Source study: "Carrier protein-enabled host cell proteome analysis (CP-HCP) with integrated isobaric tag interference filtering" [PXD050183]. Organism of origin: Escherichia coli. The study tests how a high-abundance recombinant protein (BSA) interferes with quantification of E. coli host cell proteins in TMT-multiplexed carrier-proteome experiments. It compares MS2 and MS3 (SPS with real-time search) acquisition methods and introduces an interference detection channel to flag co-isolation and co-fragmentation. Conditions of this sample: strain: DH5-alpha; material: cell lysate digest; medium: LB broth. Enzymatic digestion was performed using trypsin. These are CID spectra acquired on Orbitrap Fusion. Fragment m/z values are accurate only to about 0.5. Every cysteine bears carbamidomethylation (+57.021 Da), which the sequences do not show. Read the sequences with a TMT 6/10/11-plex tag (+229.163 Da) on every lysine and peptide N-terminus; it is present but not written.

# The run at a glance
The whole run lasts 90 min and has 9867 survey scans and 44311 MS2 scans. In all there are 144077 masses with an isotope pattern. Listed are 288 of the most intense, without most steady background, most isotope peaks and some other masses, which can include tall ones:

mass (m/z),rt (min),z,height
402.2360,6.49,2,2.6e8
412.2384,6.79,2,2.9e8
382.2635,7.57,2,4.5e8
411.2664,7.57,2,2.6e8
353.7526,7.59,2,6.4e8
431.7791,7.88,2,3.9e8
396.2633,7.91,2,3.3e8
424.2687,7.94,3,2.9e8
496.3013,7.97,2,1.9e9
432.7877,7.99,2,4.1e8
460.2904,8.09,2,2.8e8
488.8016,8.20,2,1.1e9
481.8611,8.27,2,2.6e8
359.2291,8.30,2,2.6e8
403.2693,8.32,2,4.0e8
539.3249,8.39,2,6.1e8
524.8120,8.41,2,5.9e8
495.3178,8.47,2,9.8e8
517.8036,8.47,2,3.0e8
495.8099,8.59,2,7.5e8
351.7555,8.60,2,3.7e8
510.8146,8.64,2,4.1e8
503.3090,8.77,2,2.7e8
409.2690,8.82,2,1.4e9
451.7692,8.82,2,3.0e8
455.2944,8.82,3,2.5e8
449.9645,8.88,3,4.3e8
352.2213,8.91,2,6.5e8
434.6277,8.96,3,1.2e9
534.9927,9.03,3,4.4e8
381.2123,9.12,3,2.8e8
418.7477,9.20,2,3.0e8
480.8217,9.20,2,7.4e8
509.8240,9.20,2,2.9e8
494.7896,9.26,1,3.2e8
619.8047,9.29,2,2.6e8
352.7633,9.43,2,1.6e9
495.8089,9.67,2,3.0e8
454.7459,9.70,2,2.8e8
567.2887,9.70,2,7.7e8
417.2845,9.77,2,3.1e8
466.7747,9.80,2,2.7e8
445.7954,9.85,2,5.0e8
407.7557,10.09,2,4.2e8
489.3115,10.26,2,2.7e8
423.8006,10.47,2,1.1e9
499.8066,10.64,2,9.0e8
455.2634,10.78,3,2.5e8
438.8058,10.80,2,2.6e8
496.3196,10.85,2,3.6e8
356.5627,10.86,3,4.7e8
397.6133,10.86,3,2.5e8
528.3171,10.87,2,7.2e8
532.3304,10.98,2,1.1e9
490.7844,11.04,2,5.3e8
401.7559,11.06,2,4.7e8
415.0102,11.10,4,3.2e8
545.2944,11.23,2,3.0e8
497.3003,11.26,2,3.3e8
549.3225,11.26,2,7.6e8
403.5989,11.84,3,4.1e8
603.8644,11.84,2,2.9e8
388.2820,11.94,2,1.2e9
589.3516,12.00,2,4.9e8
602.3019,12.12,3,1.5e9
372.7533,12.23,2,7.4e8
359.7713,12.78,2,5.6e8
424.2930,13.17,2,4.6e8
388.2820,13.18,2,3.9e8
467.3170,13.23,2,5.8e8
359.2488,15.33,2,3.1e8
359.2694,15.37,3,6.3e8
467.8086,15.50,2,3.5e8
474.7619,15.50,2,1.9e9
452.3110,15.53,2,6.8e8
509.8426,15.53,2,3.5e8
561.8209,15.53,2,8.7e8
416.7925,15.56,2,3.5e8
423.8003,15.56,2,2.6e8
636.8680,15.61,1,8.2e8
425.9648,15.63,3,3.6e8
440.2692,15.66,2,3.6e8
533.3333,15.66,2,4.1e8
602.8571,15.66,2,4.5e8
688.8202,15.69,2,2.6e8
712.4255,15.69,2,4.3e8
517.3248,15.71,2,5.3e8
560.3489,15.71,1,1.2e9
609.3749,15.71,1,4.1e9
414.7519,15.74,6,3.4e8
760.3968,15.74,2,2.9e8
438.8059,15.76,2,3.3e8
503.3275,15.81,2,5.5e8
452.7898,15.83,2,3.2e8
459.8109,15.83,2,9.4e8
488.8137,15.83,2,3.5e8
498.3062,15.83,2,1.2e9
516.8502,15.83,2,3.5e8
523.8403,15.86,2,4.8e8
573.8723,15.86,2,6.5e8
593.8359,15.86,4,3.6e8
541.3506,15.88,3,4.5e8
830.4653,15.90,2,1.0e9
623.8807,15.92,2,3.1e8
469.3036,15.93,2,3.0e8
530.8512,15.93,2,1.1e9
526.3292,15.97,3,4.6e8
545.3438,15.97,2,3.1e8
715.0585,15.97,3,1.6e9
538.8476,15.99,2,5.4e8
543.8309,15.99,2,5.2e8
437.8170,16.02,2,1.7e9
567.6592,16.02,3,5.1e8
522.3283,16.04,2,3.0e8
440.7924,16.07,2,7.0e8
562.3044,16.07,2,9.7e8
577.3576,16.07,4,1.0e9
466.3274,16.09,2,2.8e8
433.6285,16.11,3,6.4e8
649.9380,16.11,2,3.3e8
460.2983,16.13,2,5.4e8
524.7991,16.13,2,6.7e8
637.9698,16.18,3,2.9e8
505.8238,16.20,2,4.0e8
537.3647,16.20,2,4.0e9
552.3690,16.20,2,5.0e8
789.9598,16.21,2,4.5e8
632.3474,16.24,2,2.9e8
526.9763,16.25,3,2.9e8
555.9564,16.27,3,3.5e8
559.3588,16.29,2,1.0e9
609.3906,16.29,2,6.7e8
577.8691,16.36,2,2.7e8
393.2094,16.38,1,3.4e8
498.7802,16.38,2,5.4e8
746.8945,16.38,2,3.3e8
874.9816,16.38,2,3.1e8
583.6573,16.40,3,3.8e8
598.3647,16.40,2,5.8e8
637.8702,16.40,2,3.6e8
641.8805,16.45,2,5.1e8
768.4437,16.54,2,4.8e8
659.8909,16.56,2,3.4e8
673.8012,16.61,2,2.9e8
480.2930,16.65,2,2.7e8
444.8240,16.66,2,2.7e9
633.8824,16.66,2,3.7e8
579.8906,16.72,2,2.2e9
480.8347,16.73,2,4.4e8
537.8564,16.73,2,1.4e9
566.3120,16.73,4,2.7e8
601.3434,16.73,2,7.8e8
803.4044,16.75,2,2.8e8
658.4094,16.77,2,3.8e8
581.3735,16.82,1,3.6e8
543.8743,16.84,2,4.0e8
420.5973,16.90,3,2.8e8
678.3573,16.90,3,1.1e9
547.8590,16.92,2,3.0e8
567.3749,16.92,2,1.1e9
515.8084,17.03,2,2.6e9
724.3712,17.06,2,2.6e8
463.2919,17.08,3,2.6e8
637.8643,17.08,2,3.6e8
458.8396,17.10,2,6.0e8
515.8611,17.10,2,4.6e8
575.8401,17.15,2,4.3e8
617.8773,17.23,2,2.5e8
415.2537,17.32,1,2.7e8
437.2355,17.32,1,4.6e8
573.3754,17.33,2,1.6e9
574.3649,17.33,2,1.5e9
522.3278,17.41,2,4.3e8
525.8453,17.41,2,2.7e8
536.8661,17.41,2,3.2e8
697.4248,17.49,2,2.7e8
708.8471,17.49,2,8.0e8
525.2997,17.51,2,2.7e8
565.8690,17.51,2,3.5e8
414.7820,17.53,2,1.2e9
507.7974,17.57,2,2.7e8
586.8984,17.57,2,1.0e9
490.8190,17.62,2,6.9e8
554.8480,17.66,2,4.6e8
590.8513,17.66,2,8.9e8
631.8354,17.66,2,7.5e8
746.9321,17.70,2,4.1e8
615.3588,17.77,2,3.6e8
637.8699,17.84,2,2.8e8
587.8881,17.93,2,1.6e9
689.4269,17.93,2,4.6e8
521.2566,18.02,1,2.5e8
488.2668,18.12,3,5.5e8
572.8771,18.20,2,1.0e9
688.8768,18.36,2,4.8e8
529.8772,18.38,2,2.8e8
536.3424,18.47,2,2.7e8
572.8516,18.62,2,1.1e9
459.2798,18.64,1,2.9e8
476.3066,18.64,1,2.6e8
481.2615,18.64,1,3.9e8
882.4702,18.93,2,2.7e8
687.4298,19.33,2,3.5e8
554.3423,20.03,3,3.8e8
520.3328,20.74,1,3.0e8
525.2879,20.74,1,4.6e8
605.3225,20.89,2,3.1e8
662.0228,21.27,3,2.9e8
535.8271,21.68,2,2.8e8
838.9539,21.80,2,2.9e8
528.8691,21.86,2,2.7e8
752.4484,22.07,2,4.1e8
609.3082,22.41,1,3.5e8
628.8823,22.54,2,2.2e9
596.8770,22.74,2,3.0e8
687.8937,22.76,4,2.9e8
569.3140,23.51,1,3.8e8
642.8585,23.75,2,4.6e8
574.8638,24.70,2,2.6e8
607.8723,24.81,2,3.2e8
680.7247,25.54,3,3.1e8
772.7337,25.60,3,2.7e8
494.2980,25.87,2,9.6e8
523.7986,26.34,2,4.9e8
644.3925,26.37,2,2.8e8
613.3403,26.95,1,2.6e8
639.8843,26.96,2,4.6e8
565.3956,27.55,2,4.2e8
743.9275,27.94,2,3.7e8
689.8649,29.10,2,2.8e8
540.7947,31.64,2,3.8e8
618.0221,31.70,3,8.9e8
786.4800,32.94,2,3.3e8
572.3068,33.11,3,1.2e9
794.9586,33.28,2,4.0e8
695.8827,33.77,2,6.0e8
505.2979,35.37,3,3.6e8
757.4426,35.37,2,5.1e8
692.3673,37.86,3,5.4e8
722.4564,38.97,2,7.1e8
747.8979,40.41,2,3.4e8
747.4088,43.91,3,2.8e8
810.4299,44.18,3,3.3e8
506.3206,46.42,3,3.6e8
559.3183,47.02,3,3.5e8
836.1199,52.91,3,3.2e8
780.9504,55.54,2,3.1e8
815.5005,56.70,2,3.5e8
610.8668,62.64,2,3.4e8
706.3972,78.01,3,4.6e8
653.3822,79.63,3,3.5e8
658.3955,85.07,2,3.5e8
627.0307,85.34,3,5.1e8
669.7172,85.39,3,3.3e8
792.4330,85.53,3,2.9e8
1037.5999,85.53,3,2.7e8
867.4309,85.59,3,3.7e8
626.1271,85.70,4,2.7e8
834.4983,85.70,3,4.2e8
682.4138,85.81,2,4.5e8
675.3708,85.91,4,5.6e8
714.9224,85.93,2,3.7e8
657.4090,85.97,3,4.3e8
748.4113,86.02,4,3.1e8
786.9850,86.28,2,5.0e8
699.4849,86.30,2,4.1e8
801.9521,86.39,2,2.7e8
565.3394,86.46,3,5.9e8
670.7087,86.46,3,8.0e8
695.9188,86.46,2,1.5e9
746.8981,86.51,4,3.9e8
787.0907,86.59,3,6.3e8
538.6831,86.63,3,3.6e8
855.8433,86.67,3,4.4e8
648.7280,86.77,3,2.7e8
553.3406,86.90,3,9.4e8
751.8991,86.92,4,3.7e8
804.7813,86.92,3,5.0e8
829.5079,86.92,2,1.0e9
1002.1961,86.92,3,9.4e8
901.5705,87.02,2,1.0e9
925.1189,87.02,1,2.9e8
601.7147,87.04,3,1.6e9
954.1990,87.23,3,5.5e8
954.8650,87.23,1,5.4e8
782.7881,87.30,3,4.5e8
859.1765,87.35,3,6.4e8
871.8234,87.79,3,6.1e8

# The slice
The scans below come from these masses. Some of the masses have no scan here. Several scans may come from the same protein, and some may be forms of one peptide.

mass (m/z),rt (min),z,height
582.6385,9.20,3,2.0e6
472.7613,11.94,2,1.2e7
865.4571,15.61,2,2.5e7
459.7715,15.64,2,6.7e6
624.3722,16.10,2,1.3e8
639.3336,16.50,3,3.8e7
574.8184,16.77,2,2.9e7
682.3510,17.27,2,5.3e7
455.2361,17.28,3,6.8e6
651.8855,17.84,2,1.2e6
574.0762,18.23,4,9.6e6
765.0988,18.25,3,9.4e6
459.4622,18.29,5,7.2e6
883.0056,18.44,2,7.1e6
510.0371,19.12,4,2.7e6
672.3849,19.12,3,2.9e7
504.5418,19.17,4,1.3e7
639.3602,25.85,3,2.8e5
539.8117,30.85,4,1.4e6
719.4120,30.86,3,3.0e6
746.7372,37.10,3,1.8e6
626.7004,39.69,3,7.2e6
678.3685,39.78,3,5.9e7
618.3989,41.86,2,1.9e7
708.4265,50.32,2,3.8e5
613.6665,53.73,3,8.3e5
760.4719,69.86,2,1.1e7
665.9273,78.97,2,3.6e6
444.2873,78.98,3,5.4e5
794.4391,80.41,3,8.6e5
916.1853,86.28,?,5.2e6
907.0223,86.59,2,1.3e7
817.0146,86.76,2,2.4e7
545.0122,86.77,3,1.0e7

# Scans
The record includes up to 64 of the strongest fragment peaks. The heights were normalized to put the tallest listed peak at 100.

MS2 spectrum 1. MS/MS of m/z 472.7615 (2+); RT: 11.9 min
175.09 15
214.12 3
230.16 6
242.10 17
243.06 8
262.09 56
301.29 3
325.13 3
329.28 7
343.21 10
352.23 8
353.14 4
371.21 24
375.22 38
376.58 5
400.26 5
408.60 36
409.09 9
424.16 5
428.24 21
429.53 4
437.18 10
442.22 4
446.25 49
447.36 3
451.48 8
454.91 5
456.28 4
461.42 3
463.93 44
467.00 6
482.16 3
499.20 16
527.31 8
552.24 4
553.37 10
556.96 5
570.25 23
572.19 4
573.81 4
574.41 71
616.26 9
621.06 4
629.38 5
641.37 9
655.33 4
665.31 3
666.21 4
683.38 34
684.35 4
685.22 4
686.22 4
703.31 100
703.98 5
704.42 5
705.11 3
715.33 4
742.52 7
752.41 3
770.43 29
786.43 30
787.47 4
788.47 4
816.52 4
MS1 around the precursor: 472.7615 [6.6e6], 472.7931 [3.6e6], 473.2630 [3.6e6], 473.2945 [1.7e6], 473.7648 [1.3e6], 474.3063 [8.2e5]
Identified fragments: -
Possible sequences: not identified

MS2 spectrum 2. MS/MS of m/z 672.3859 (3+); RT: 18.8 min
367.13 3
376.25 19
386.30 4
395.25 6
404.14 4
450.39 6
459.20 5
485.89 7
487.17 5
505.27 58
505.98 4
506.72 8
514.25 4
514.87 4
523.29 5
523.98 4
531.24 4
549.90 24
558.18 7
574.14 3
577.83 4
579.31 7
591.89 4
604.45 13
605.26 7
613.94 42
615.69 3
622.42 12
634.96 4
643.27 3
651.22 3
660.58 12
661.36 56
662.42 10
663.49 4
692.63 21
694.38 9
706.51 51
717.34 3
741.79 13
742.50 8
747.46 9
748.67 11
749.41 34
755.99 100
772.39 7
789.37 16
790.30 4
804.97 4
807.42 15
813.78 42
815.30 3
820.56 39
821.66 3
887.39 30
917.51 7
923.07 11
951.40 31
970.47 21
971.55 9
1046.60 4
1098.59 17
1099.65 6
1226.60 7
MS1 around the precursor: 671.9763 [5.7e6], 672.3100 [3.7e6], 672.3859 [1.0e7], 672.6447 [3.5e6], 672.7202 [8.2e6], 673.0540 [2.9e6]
Identified fragments:
ion	m/z
y1	376.25
y2	505.27
y3	604.45
y4	661.36
y5	789.37
y6	917.51
y6++	459.20
y7++	523.29
b1	367.13
b3	579.31
b4	694.38
b5	807.42
b6	970.47
b6++	485.89
b7	1098.59
b7++	549.90
b8	1226.60
b8++	613.94
b10++	706.51
b11++	755.99
b12++	820.56
y5-NH3	772.39
y3 13C	605.26
y4 13C	662.42
y5 13C	790.30
b6 13C	971.55
b7 13C	1099.65
Possible sequences:
1. HLVDLYQQQGVEK (very strong)
Source protein: Transaldolase A (talA, P0A869)

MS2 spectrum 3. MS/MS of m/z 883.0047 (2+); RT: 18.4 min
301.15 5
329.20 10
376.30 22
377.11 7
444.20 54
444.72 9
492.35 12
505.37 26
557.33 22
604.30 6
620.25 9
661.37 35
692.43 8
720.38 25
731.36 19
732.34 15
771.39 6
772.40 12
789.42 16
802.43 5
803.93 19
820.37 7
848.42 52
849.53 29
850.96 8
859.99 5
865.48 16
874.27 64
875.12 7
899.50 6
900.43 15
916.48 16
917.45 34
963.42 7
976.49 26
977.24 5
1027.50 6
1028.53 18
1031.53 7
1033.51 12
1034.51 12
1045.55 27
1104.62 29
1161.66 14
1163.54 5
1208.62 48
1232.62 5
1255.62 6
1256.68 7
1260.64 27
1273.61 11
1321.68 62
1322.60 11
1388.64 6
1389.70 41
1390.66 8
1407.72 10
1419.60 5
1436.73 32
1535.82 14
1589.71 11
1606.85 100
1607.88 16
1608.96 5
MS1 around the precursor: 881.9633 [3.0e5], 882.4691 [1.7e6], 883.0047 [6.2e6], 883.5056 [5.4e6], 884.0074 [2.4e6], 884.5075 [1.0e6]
Compared with scan 2, the neutral mass is about 250.14 Da lighter. The peaks in common include that scan's y1, y2, y3, y4, y5 and y6. Moved by the same mass: scan 2's b3 to 329.20 (b1 here), b4 to 444.20 (b2 here), b5 to 557.33 (b3 here), b6 to 720.38 (b4 here), b7 to 848.42 (b5 here).
Identified fragments:
ion	m/z
y1	376.30
y2	505.37
y3	604.30
y4	661.37
y5	789.42
y6	917.45
y7	1045.55
y8	1208.62
y9	1321.68
y10	1436.73
b1	329.20
b2	444.20
b3	557.33
b4	720.38
b5	848.42
b6	976.49
b7	1104.62
b8	1161.66
b9	1260.64
b10	1389.70
y5-H2O	771.39
y5-NH3	772.40
y6-H2O	899.50
y6-NH3	900.43
y7-H2O	1027.50
y7-NH3	1028.53
y10-NH3	1419.60
a1	301.15
a4	692.43
a5	820.37
a9	1232.62
p-H2O++	874.27
y1 13C	377.11
b5 13C	849.53
y9 13C	1322.60
b10 13C	1390.66
Possible sequences:
1. VDLYQQQGVEK (very strong)
Source protein: Transaldolase A (talA, P0A869)

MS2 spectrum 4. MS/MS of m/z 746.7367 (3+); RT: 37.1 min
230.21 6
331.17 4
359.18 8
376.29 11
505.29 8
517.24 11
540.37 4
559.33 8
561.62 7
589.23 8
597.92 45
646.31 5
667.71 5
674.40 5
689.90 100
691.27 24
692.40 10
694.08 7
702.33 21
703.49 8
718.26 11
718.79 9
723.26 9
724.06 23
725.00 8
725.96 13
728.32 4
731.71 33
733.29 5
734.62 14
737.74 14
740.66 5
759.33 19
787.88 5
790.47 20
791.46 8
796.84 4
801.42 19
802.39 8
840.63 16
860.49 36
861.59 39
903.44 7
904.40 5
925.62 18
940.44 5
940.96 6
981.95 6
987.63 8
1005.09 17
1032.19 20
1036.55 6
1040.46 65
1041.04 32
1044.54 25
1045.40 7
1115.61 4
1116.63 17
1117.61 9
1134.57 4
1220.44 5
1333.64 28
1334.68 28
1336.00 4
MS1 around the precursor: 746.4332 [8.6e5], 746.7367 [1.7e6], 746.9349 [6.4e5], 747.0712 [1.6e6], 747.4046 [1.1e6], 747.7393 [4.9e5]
Identified fragments: -
Possible sequences: no peptide assigned

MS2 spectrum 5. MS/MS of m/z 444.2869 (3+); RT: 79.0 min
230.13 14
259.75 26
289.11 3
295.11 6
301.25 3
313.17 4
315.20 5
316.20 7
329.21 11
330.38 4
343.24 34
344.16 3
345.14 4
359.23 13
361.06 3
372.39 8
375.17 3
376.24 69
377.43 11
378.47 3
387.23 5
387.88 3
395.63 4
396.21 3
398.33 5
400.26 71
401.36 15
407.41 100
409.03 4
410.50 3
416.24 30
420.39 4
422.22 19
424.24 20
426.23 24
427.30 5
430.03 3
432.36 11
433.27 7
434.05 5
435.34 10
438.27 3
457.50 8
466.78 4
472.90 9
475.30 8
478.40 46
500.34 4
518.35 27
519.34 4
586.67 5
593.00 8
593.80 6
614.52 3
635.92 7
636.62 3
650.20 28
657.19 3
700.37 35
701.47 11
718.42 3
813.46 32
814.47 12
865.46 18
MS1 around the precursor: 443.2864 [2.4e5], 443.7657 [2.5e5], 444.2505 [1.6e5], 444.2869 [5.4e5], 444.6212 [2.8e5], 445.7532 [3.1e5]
Identified fragments:
ion	m/z
y1	376.24
y3	518.35
y3++	259.75
y4++	316.20
b1	343.24
b4	700.37
b5	813.46
b5++	407.41
b7++	478.40
y1-NH3	359.23
y3-H2O	500.34
a1	315.20
y1 13C	377.43
y3 13C	519.34
b4 13C	701.47
b5 13C	814.47
Possible sequences:
1. LEDLLAAK (very strong)
Source protein: Transaldolase A (talA, P0A869)

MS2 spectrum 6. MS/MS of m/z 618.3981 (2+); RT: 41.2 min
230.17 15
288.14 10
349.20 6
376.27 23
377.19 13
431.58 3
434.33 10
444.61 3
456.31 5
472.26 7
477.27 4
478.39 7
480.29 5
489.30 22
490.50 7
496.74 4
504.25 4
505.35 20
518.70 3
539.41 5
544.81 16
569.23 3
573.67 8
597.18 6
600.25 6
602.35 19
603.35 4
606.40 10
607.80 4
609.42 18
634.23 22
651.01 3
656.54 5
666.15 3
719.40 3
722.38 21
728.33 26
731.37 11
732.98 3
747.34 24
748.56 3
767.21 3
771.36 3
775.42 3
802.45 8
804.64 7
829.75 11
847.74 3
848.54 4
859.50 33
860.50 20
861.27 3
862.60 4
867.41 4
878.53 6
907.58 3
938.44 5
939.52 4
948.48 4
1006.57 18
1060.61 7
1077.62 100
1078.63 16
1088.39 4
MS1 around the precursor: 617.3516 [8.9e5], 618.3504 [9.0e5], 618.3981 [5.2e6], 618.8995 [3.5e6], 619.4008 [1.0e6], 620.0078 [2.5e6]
Identified fragments:
ion	m/z
y1	376.27
y2	489.30
y3	602.35
y4	731.37
y5	802.45
y6	859.50
b1	377.19
b2	434.33
b3	505.35
b4	634.23
b5	747.34
b6	860.50
y2-NH3	472.26
a1	349.20
a3	477.27
a5	719.40
p-H2O++	609.42
y2 13C	490.50
y3 13C	603.35
Possible sequences:
1. FGAEILK (very strong)
Source protein: Transaldolase A (talA, P0A869)

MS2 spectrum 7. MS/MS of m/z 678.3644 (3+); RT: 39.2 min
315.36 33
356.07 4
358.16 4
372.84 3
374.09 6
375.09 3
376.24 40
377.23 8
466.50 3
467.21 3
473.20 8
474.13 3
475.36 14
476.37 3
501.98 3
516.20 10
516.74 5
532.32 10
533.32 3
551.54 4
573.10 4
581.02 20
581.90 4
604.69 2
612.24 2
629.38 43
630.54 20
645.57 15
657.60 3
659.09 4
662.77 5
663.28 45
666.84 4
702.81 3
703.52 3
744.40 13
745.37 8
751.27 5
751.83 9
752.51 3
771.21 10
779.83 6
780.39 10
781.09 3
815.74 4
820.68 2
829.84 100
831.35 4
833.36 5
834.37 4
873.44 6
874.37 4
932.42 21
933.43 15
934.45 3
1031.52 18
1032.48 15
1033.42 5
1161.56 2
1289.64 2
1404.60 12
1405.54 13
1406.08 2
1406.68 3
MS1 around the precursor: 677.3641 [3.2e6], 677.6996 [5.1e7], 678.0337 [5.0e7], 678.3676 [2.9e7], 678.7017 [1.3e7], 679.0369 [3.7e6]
Identified fragments:
ion	m/z
y1	376.24
y2	475.36
y3	532.32
y4	629.38
y4++	315.36
y5	744.40
y5++	372.84
y6	873.44
b5	833.36
b6	932.42
b7	1031.52
b7++	516.20
b8++	581.02
b9	1289.64
b9++	645.57
b10	1404.60
b10++	702.81
b11++	751.83
b13++	829.84
y1 13C	377.23
y2 13C	476.37
y3 13C	533.32
y4 13C	630.54
y5 13C	745.37
y6 13C	874.37
b6 13C	933.43
b7 13C	1032.48
Possible sequences:
1. PMDPYVVEEDPGVK (very strong)
Source protein: Transaldolase A (talA, P0A869)

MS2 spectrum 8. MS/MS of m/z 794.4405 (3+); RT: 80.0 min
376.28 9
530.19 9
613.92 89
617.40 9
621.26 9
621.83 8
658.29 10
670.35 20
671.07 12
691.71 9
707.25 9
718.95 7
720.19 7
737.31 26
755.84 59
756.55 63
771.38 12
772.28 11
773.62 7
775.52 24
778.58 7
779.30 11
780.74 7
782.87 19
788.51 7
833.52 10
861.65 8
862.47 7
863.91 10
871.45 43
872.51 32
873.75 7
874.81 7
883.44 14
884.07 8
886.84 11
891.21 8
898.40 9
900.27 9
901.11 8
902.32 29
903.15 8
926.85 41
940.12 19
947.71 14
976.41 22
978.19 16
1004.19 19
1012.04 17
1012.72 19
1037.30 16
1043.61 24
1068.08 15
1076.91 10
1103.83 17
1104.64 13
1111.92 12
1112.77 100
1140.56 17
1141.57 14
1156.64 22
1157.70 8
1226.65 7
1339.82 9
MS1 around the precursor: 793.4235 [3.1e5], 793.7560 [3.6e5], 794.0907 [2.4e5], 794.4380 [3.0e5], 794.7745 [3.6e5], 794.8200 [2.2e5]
Identified fragments:
ion	m/z
y6	530.19
y9	871.45
y11	1043.61
y12	1140.56
y18++	898.40
y19++	947.71
b4	658.29
b5	771.38
b9++	621.26
b10++	670.35
b12++	755.84
b15++	926.85
b16++	976.41
y20++ or b17++	1012.04
p-H2O+++	788.51
y12 13C	1141.57
Possible sequences:
1. EEVAINSLRPGDVIEVAAGGR (very strong)
Source protein: Zinc/cadmium/lead-transporting P-type ATPase (zntA, P37617)

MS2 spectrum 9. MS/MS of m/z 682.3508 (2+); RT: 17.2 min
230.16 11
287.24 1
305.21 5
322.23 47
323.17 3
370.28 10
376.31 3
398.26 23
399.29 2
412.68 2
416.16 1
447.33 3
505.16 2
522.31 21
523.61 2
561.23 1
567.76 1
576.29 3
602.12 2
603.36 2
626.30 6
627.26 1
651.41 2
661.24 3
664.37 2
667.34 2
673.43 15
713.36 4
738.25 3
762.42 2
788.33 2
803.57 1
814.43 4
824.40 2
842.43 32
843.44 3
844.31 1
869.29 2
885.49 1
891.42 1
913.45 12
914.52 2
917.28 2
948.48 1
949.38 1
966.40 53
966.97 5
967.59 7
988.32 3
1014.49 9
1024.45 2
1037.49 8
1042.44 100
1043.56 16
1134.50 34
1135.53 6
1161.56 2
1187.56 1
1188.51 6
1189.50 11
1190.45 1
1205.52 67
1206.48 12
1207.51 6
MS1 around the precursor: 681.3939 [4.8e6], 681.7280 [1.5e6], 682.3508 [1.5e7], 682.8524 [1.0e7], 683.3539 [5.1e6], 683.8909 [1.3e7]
Identified fragments:
ion	m/z
y2	322.23
y4	522.31
y6	738.25
y8	966.40
y9	1037.49
b2	398.26
b4	626.30
b5	713.36
b6	842.43
b7	913.45
b8	1042.44
b9	1189.50
y2-NH3	305.21
b6-H2O	824.40
a2	370.28
a6	814.43
a8	1014.49
p-H2O++	673.43
b2 13C	399.29
b4 13C	627.26
b6 13C	843.44
b7 13C	914.52
b8 13C	1043.56
b9 13C	1190.45
Possible sequences:
1. PAPMSEAEFR (very strong)
Source protein: Transaldolase A (talA, P0A869)

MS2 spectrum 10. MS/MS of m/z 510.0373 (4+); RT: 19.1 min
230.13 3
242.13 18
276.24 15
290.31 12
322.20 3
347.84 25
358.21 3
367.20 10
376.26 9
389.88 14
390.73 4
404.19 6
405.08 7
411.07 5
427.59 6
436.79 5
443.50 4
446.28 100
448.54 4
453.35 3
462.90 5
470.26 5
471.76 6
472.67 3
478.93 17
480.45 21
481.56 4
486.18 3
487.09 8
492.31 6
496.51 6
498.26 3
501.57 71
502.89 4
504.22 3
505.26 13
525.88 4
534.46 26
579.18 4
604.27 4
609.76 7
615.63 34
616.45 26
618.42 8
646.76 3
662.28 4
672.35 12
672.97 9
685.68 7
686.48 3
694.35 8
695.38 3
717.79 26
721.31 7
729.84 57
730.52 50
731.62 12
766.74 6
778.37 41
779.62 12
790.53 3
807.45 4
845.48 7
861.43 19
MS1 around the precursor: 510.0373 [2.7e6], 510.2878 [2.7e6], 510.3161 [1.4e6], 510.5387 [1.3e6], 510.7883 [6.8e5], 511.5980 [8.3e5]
Identified fragments: -
Possible sequences: no confident match

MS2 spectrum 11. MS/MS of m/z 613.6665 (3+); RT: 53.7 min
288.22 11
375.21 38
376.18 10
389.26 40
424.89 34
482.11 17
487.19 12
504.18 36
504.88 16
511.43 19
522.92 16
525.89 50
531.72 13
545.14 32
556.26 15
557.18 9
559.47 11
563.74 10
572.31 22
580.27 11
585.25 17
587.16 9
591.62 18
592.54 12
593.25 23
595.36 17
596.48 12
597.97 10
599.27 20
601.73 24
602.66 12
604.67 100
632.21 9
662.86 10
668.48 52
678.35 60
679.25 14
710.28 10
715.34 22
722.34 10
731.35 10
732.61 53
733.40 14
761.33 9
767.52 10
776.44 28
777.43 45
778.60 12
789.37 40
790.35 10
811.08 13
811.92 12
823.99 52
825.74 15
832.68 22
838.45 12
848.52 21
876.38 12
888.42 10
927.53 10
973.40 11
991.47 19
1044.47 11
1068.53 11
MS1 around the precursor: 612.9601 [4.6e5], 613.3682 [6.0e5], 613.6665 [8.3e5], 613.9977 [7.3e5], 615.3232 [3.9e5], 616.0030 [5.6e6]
Identified fragments:
ion	m/z
y2	288.22
y3	375.21
y4	504.18
y7	789.37
y8	876.38
y9	991.47
y10++	531.72
b4	678.35
b5	777.43
b6	848.52
b6++	424.89
b8++	525.89
b11++	668.48
b13++	776.44
y6-NH3	715.34
b13-H2O++	767.52
b14-H2O++	823.99
y4-NH3 or y9-H2O++	487.19
y3 13C	376.18
b4 13C	679.25
b5 13C	778.60
y7 13C	790.35
Possible sequences:
1. FTTVVADSGDIESIR (very strong)
Source protein: Transaldolase A (talA, P0A869)

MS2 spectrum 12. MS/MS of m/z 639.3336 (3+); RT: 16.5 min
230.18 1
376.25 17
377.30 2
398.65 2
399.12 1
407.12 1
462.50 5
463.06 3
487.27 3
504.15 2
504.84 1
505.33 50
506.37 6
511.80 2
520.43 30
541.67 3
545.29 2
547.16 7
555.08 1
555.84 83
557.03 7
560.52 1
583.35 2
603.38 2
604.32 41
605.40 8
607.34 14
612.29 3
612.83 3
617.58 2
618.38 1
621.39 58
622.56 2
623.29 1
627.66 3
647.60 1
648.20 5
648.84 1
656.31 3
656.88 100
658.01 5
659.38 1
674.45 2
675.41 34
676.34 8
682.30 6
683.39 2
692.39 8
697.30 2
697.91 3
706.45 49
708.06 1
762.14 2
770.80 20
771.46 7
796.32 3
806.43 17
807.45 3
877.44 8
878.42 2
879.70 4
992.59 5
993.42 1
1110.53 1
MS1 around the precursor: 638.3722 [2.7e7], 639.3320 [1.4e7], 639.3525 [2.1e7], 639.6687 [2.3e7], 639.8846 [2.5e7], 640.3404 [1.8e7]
Identified fragments:
ion	m/z
y1	376.25
y2	505.33
y3	604.32
y4	675.41
y5	806.43
y6	877.44
y7	992.59
b3	682.30
b4	796.32
b6++	520.43
b7	1110.53
b7++	555.84
b8++	621.39
b9++	656.88
b10++	706.45
b11++	770.80
y2-H2O	487.27
b8-H2O++	612.29
y1 13C	377.30
y2 13C	506.37
y3 13C	605.40
y4 13C	676.34
b3 13C	683.39
y5 13C	807.45
y6 13C	878.42
y7 13C	993.42
Possible sequences:
1. WEHNQDAMAVEK (very strong)
Source protein: Transaldolase A (talA, P0A869)

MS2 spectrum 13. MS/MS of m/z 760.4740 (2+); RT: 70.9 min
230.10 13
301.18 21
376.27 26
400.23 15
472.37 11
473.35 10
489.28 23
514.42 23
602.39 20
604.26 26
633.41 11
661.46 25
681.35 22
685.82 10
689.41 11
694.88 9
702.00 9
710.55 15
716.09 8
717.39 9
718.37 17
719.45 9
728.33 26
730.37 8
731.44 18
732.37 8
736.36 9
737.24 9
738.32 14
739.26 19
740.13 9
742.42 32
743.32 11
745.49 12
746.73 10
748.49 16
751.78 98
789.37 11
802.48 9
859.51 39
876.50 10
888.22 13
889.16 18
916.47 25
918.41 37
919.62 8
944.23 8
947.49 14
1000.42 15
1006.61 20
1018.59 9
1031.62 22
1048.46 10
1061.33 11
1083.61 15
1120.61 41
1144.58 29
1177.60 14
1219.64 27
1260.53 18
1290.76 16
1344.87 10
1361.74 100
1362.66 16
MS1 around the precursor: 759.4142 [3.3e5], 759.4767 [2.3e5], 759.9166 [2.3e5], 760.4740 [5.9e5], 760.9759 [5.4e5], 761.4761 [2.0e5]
Relative to scan 6, this peptide measures about 284.15 Da heavier. Recurring here: scan 6's y1, y2, y3, y4, y5 and y6. Moved by the same mass: scan 6's b1 to 661.46 (b4 here), b2 to 718.37 (b5 here), b3 to 789.37 (b6 here), b4 to 918.41 (b7 here), b5 to 1031.62 (b8 here).
Identified fragments:
ion	m/z
y1	376.27
y2	489.28
y3	602.39
y4	731.44
y5	802.48
y6	859.51
y7	1006.61
y8	1120.61
y9	1219.64
b1	301.18
b2	400.23
b3	514.42
b4	661.46
b5	718.37
b6	789.37
b7	918.41
b8	1031.62
b9	1144.58
a4	633.41
p-H2O++	751.78
b5 13C	719.45
y4 13C	732.37
Possible sequences:
1. AVNFGAEILK (very strong)
Source protein: Transaldolase A (talA, P0A869)

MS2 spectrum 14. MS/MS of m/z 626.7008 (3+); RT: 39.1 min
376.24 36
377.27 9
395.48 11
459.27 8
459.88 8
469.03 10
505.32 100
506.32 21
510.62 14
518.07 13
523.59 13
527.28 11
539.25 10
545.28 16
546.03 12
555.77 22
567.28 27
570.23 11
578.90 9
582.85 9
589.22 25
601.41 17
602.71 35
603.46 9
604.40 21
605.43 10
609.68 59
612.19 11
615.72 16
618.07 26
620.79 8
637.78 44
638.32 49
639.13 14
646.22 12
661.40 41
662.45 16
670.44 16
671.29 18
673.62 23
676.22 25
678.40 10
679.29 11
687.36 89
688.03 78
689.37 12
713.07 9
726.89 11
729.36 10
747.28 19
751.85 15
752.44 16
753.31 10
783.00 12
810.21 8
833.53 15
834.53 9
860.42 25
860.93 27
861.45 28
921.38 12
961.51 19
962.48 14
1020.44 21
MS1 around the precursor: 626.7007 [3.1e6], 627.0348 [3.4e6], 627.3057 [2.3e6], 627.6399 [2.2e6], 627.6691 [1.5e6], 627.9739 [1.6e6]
Relative to scan 3, the neutral mass is about 113.09 Da heavier. Shared peaks include scan 3's y1, y2, y3 and y4. Shifted by that mass: that scan's b3 to 670.44 (b4 here), b4 to 833.53 (b5 here), b5 to 961.51 (b6 here).
Identified fragments:
ion	m/z
y1	376.24
y2	505.32
y3	604.40
y4	661.40
y6++	459.27
b4	670.44
b5	833.53
b6	961.51
b7++	545.28
b8++	609.68
b9++	638.32
b10++	687.36
b11++	751.85
p-H2O+++	620.79
y1 13C	377.27
y2 13C	506.32
y3 13C	605.43
y4 13C	662.45
b5 13C	834.53
b6 13C	962.48
Possible sequences:
1. LVDLYQQQGVEK (very strong)
Source protein: Transaldolase A (talA, P0A869)

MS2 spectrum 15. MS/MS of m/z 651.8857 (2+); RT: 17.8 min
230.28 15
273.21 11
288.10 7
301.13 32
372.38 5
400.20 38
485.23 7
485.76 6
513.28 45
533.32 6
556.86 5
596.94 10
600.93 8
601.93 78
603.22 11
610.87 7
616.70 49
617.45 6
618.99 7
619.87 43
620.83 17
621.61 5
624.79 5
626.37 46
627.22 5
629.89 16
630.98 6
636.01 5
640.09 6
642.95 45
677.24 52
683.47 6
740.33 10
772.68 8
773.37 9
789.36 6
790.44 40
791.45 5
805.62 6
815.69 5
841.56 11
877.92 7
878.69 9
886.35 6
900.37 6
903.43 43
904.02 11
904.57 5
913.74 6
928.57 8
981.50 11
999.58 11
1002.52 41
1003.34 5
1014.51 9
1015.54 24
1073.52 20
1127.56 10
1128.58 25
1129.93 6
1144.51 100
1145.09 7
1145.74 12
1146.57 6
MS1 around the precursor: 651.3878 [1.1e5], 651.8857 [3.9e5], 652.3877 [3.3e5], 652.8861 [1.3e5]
Identified fragments:
ion	m/z
y7	677.24
y8	790.44
y9	903.43
y10	1002.52
b1	301.13
b2	400.20
b3	513.28
b4	626.37
b5	683.47
b6	740.33
b7	841.56
b8	928.57
b9	999.58
b10	1128.58
y6-NH3	603.22
y8-NH3	773.37
y9-NH3	886.35
b9-H2O	981.50
a3	485.23
a1 or y5-H2O++	273.21
p-H2O++	642.95
b4 13C	627.22
y8 13C	791.45
y10 13C	1003.34
Possible sequences:
1. AVLLGGTSAER (very strong)
Source protein: D-alanine--D-alanine ligase B (ddlB, Q8X9Y6)

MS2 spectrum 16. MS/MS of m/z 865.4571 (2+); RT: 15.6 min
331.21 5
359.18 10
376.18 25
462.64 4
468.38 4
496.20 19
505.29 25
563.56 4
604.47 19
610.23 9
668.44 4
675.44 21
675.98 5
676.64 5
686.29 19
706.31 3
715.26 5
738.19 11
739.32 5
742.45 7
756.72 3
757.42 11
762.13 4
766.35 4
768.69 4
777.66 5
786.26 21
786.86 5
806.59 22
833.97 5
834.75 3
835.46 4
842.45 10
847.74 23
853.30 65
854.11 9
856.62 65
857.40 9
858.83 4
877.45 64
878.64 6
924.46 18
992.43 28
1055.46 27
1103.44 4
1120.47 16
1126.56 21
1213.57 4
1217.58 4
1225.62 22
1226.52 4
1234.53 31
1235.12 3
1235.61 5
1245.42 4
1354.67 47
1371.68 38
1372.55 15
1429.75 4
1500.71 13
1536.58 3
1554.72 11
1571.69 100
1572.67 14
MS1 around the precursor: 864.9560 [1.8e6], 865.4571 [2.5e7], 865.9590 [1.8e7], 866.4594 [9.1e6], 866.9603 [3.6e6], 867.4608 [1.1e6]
Compared with scan 12, this peptide measures about 186.08 Da lighter. Shared peaks include scan 12's y1, y2, y3, y4, y5, y6 and y7. Moved by the same mass: scan 12's b3 to 496.20 (b2 here), b4 to 610.23 (b3 here), b7 to 924.46 (b6 here).
Identified fragments:
ion	m/z
y1	376.18
y2	505.29
y3	604.47
y4	675.44
y5	806.59
y6	877.45
y7	992.43
y8	1120.47
y9	1234.53
y10	1371.68
y10++	686.29
b1	359.18
b2	496.20
b3	610.23
b4	738.19
b5	853.30
b6	924.46
b7	1055.46
b8	1126.56
b9	1225.62
b10	1354.67
y8-NH3	1103.44
y9-NH3	1217.58
b5-H2O	835.46
a1	331.21
a2	468.38
p-H2O++	856.62
b4 13C	739.32
b5 13C	854.11
y6 13C	878.64
b9 13C	1226.52
y10 13C	1372.55
Possible sequences:
1. EHNQDAMAVEK (very strong)
Source protein: Transaldolase A (talA, P0A869)

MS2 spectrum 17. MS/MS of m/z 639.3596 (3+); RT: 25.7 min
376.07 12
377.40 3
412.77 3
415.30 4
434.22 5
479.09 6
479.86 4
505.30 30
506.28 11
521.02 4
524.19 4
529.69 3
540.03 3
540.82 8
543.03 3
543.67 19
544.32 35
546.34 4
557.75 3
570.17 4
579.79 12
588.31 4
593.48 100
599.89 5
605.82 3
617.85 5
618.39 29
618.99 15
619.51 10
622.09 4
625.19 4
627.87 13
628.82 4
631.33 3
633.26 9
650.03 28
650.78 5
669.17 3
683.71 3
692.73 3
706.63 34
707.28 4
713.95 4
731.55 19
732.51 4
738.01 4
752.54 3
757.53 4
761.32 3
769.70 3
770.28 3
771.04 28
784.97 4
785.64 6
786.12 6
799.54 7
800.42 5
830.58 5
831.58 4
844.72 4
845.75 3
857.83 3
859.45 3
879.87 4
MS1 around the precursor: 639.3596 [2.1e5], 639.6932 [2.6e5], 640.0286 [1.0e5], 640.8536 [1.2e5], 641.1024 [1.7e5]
Identified fragments:
ion	m/z
y2	505.30
y3	618.39
y4	731.55
y5	830.58
b7++	543.67
b8++	593.48
b9++	650.03
b10++	706.63
b11++	771.04
y2 13C	506.28
y4 13C	732.51
Possible sequences:
1. AFQHDEEVLIEK (very strong)
Source protein: D-alanine--D-alanine ligase B (ddlB, Q8X9Y6)

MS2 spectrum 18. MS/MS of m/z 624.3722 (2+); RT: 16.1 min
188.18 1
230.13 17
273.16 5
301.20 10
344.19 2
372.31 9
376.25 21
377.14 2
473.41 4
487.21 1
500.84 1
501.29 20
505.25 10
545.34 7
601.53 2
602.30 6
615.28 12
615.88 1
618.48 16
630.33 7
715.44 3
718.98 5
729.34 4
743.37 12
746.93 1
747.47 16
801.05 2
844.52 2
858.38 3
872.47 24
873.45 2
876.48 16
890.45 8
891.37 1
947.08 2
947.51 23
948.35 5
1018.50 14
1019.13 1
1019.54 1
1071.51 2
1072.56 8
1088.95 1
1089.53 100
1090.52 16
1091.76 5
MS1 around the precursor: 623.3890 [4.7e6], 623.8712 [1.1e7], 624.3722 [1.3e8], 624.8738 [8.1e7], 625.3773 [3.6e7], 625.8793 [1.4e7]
Identified fragments:
ion	m/z
y1	376.25
y2	505.25
y3	618.48
y4	747.47
y5	876.48
y6	947.51
b1	301.20
b2	372.31
b3	501.29
b4	630.33
b5	743.37
b6	872.47
y4-H2O	729.34
y5-H2O	858.38
a1	273.16
a2	344.19
a3	473.41
a4	602.30
a5	715.44
a6	844.52
p-H2O++	615.28
y1 13C	377.14
b6 13C	873.45
y6 13C	948.35
Possible sequences:
1. AAEELEK (very strong)
Source protein: Transaldolase A (talA, P0A869)

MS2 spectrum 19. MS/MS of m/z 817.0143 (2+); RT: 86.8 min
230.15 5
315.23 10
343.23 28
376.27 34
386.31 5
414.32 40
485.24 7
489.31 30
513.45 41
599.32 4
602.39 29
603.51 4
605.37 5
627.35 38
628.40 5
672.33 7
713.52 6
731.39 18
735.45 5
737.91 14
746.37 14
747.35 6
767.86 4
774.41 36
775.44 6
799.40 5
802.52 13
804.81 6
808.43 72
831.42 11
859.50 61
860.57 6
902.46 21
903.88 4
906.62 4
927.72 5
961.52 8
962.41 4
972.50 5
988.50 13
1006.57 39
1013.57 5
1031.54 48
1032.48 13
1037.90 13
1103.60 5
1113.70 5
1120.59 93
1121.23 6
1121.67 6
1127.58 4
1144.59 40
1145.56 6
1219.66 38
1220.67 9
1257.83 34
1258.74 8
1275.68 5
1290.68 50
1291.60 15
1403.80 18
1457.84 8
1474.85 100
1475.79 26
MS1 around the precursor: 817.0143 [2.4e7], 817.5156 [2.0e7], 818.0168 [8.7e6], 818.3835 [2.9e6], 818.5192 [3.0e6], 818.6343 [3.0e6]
Relative to scan 13, the neutral mass is about 113.08 Da heavier. The peaks in common include that scan's y2, y3, y4, y5, y6, y7, y8 and y9. Shifted by that mass: scan 13's b1 to 414.32 (b2 here), b2 to 513.45 (b3 here), b3 to 627.35 (b4 here), b4 to 774.41 (b5 here), b5 to 831.42 (b6 here).
Identified fragments:
ion	m/z
y1	376.27
y2	489.31
y3	602.39
y4	731.39
y5	802.52
y6	859.50
y7	1006.57
y8	1120.59
y9	1219.66
y10	1290.68
b1	343.23
b2	414.32
b3	513.45
b4	627.35
b5	774.41
b6	831.42
b7	902.46
b8	1031.54
b9	1144.59
b10	1257.83
y4-H2O	713.52
y7-H2O	988.50
y8-NH3	1103.60
b8-H2O	1013.57
b9-NH3	1127.58
a1	315.23
a2	386.31
a3	485.24
a4	599.32
a5	746.37
p-H2O++	808.43
y3 13C	603.51
b4 13C	628.40
b5 13C	775.44
y6 13C	860.57
b8 13C	1032.48
b9 13C	1145.56
y9 13C	1220.67
b10 13C	1258.74
y10 13C	1291.60
Possible sequences:
1. LAVNFGAEILK (very strong)
Source protein: Transaldolase A (talA, P0A869)

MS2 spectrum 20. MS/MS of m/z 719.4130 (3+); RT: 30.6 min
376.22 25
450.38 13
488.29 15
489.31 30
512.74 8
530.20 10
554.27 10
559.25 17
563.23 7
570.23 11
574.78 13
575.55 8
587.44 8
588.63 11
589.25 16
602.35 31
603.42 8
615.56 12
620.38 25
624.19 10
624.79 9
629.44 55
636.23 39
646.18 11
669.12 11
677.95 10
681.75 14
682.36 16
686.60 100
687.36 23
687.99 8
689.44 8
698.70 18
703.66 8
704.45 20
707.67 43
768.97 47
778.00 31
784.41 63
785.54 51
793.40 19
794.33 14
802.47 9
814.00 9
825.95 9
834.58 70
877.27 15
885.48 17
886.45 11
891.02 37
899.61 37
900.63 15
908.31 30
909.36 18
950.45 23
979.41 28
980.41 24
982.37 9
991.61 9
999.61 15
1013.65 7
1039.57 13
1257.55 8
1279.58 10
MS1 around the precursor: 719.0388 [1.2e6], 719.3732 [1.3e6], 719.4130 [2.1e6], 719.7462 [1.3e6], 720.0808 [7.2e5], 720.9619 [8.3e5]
Identified fragments:
ion	m/z
y1	376.22
y2	489.31
y3	602.35
y5	802.47
y6	899.61
y6++	450.38
y7	1013.65
y13++	814.00
b2	530.20
b9	1257.55
b9++	629.44
b10++	677.95
b12++	778.00
b13++	834.58
b14++	891.02
b7-H2O++	512.74
b8-H2O++	563.23
b9-H2O++	620.38
b12-H2O++	768.97
y3 13C	603.42
y6 13C	900.63
Possible sequences:
1. YHPQDATTNPSLLLK (very strong)
Source protein: Transaldolase A (talA, P0A869)

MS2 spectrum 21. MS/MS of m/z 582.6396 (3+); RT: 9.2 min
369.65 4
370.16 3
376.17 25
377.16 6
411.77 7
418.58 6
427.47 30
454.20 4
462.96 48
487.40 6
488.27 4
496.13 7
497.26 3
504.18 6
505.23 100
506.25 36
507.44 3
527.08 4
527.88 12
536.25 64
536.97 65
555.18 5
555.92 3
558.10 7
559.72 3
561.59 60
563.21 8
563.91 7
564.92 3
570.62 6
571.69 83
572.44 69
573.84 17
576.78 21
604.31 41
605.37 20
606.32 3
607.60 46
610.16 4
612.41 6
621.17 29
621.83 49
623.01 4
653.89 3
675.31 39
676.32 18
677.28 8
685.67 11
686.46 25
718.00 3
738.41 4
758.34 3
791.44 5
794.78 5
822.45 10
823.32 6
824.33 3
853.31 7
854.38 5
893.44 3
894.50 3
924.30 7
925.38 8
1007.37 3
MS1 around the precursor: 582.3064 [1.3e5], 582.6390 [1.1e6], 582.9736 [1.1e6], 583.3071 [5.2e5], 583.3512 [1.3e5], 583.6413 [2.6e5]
Relative to scan 16, the neutral mass is about 16.00 Da heavier. Shared peaks include that scan's b3, b4, b5, b6, y1, y2, y3 and y4. Moved by the same mass: that scan's y5 to 822.45, y6 to 893.44.
Identified fragments:
ion	m/z
y1	376.17
y2	505.23
y3	604.31
y4	675.31
y5	822.45
y5++	411.77
y6	893.44
b3	610.16
b4	738.41
b5	853.31
b5++	427.47
b6	924.30
b6++	462.96
b7++	536.25
b8++	571.69
b9++	621.17
b8-NH3++ or b8-H2O++	563.21
p-H2O+++	576.78
y1 13C	377.16
y2 13C	506.25
y3 13C	605.37
y4 13C	676.32
y5 13C	823.32
Possible sequences:
1. EHNQDAM(ox)AVEK (very strong)
Source protein: Transaldolase A (talA, P0A869)

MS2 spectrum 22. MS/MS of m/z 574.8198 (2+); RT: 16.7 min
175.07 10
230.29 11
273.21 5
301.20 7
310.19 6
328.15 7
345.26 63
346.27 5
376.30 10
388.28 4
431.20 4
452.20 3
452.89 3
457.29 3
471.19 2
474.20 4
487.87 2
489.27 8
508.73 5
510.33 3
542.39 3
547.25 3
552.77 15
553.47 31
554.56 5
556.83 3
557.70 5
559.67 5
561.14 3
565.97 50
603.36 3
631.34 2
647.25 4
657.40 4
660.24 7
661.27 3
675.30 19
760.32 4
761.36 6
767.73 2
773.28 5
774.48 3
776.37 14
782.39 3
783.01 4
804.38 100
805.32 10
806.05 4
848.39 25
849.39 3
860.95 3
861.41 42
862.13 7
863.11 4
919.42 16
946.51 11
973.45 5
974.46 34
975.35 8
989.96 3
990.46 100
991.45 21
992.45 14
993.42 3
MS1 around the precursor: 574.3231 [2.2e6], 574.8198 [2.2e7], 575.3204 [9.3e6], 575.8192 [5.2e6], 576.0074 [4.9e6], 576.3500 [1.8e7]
Identified fragments:
ion	m/z
y1	175.07
y3	345.26
y4	474.20
y5	660.24
y6	761.36
y7	848.39
b1	301.20
b2	388.28
b3	489.27
b4	675.30
b5	804.38
b6	861.41
b7	974.46
y3-NH3	328.15
y4-NH3	457.29
b3-H2O	471.19
b4-H2O	657.40
a1	273.21
a5	776.37
a7	946.51
p-H2O++	565.97
y5 13C	661.27
b5 13C	805.32
y7 13C	849.39
b7 13C	975.35
Possible sequences:
1. ASTWEGIR (very strong)
Source protein: Transaldolase A (talA, P0A869)

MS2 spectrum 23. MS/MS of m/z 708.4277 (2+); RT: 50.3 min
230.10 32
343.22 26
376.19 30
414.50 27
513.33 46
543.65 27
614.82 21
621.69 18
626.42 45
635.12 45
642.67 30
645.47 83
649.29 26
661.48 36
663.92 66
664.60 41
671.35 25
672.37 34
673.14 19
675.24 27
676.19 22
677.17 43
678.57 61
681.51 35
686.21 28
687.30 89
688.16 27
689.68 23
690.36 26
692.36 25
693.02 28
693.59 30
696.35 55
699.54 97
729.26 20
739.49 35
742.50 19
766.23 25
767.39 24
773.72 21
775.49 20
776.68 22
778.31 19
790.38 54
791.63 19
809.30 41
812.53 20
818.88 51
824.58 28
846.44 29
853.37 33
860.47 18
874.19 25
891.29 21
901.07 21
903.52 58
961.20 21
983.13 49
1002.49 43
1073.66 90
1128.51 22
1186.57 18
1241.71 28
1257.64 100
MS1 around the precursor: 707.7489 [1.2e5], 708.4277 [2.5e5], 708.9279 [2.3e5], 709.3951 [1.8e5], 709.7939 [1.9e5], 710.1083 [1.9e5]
Relative to scan 15, the neutral mass is about 113.08 Da heavier. The peaks in common include that scan's y7, y8, y9 and y10. Shifted by that mass: scan 15's b2 to 513.33 (b3 here), b3 to 626.42 (b4 here), b4 to 739.49 (b5 here), b10 to 1241.71 (b11 here).
Identified fragments:
ion	m/z
y7	677.17
y8	790.38
y9	903.52
y10	1002.49
y11	1073.66
b1	343.22
b3	513.33
b4	626.42
b5	739.49
b11	1241.71
p-H2O++	699.54
Possible sequences:
1. IAVLLGGTSAER (very strong)
Source protein: D-alanine--D-alanine ligase B (ddlB, Q8X9Y6)

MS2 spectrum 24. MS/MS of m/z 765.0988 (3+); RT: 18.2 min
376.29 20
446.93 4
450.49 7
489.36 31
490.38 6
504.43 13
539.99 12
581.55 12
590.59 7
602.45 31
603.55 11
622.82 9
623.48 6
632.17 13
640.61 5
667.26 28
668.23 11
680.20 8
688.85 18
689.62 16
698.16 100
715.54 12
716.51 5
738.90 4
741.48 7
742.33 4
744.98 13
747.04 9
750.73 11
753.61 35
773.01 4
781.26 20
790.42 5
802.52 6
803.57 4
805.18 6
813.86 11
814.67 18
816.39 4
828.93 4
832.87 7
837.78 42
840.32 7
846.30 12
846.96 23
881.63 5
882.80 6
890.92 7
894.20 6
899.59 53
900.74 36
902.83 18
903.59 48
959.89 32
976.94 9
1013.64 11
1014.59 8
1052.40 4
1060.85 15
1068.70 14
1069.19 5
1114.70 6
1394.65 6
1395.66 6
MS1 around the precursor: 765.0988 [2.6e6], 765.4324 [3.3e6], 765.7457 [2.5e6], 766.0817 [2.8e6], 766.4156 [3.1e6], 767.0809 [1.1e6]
Relative to scan 20, the neutral mass is about 137.06 Da heavier. Recurring here: scan 20's y1, y2, y3, y5, y6, y6++, y7 and y13++. Moved by the same mass, divided by the ion's charge: scan 20's b2 to 667.26 (b3 here), b9 to 1394.65 (b10 here), b9++ to 698.16 (b10++ here), b12++ to 846.30 (b13++ here), b13++ to 902.83 (b14++ here).
Identified fragments:
ion	m/z
y1	376.29
y2	489.36
y3	602.45
y4	715.54
y5	802.52
y6	899.59
y6++	450.49
y7	1013.64
y8	1114.70
y13++	813.86
b3	667.26
b5++	446.93
b6++	504.43
b7++	539.99
b8++	590.59
b10	1394.65
b10++	698.16
b13++	846.30
b14++	902.83
b15++	959.89
y6-H2O	881.63
b8-H2O++	581.55
b10-H2O++	688.85
y2 13C	490.38
y3 13C	603.55
b3 13C	668.23
y4 13C	716.51
y6 13C	900.74
y7 13C	1014.59
b10 13C	1395.66
Possible sequences:
1. HYHPQDATTNPSLLLK (very strong)
Source protein: Transaldolase A (talA, P0A869)

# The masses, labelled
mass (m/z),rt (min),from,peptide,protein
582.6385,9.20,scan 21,EHNQDAM(ox)AVEK,talA
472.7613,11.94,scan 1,no label,-
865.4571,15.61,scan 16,EHNQDAMAVEK,talA
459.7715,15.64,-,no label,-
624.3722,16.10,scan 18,AAEELEK,talA
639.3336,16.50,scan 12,WEHNQDAMAVEK,talA
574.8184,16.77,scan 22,ASTWEGIR,talA
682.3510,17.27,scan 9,PAPMSEAEFR,talA
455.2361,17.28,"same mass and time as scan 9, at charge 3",PAPMSEAEFR,talA
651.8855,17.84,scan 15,AVLLGGTSAER,ddlB
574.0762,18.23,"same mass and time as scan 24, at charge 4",HYHPQDATTNPSLLLK,talA
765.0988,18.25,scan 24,HYHPQDATTNPSLLLK,talA
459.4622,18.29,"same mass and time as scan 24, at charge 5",HYHPQDATTNPSLLLK,talA
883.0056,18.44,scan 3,VDLYQQQGVEK,talA
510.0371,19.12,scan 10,no label,-
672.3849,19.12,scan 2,HLVDLYQQQGVEK,talA
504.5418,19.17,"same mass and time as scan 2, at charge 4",HLVDLYQQQGVEK,talA
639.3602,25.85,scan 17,AFQHDEEVLIEK,ddlB
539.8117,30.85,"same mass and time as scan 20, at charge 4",YHPQDATTNPSLLLK,talA
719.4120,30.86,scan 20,YHPQDATTNPSLLLK,talA
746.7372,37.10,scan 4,no label,-
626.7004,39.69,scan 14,LVDLYQQQGVEK,talA
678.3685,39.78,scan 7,PMDPYVVEEDPGVK,talA
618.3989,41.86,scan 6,FGAEILK,talA
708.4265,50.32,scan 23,IAVLLGGTSAER,ddlB
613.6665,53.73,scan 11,FTTVVADSGDIESIR,talA
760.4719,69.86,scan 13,AVNFGAEILK,talA
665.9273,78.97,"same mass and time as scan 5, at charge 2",LEDLLAAK,talA
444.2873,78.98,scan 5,LEDLLAAK,talA
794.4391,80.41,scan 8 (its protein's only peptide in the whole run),EEVAINSLRPGDVIEVAAGGR,zntA (rests on one peptide)
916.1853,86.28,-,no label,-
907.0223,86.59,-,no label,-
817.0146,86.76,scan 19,LAVNFGAEILK,talA
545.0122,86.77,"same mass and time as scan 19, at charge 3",LAVNFGAEILK,talA

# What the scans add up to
- Scans 2, 3, 5, 6, 7, 9, 11, 12, 13, 14, 16, 18, 19, 20, 21, 22 and 24: 16 peptides of Transaldolase A (talA, P0A869). These scans cover residues 10-40, 76-86, 113-125, 133-147, 190-203, 272-293 and 308-315 of its 316 residues.
- Scans 15, 17 and 23: 3 peptides of D-alanine--D-alanine ligase B (ddlB, Q8X9Y6). These scans cover residues 5-16 and 170-181 of its 306 residues.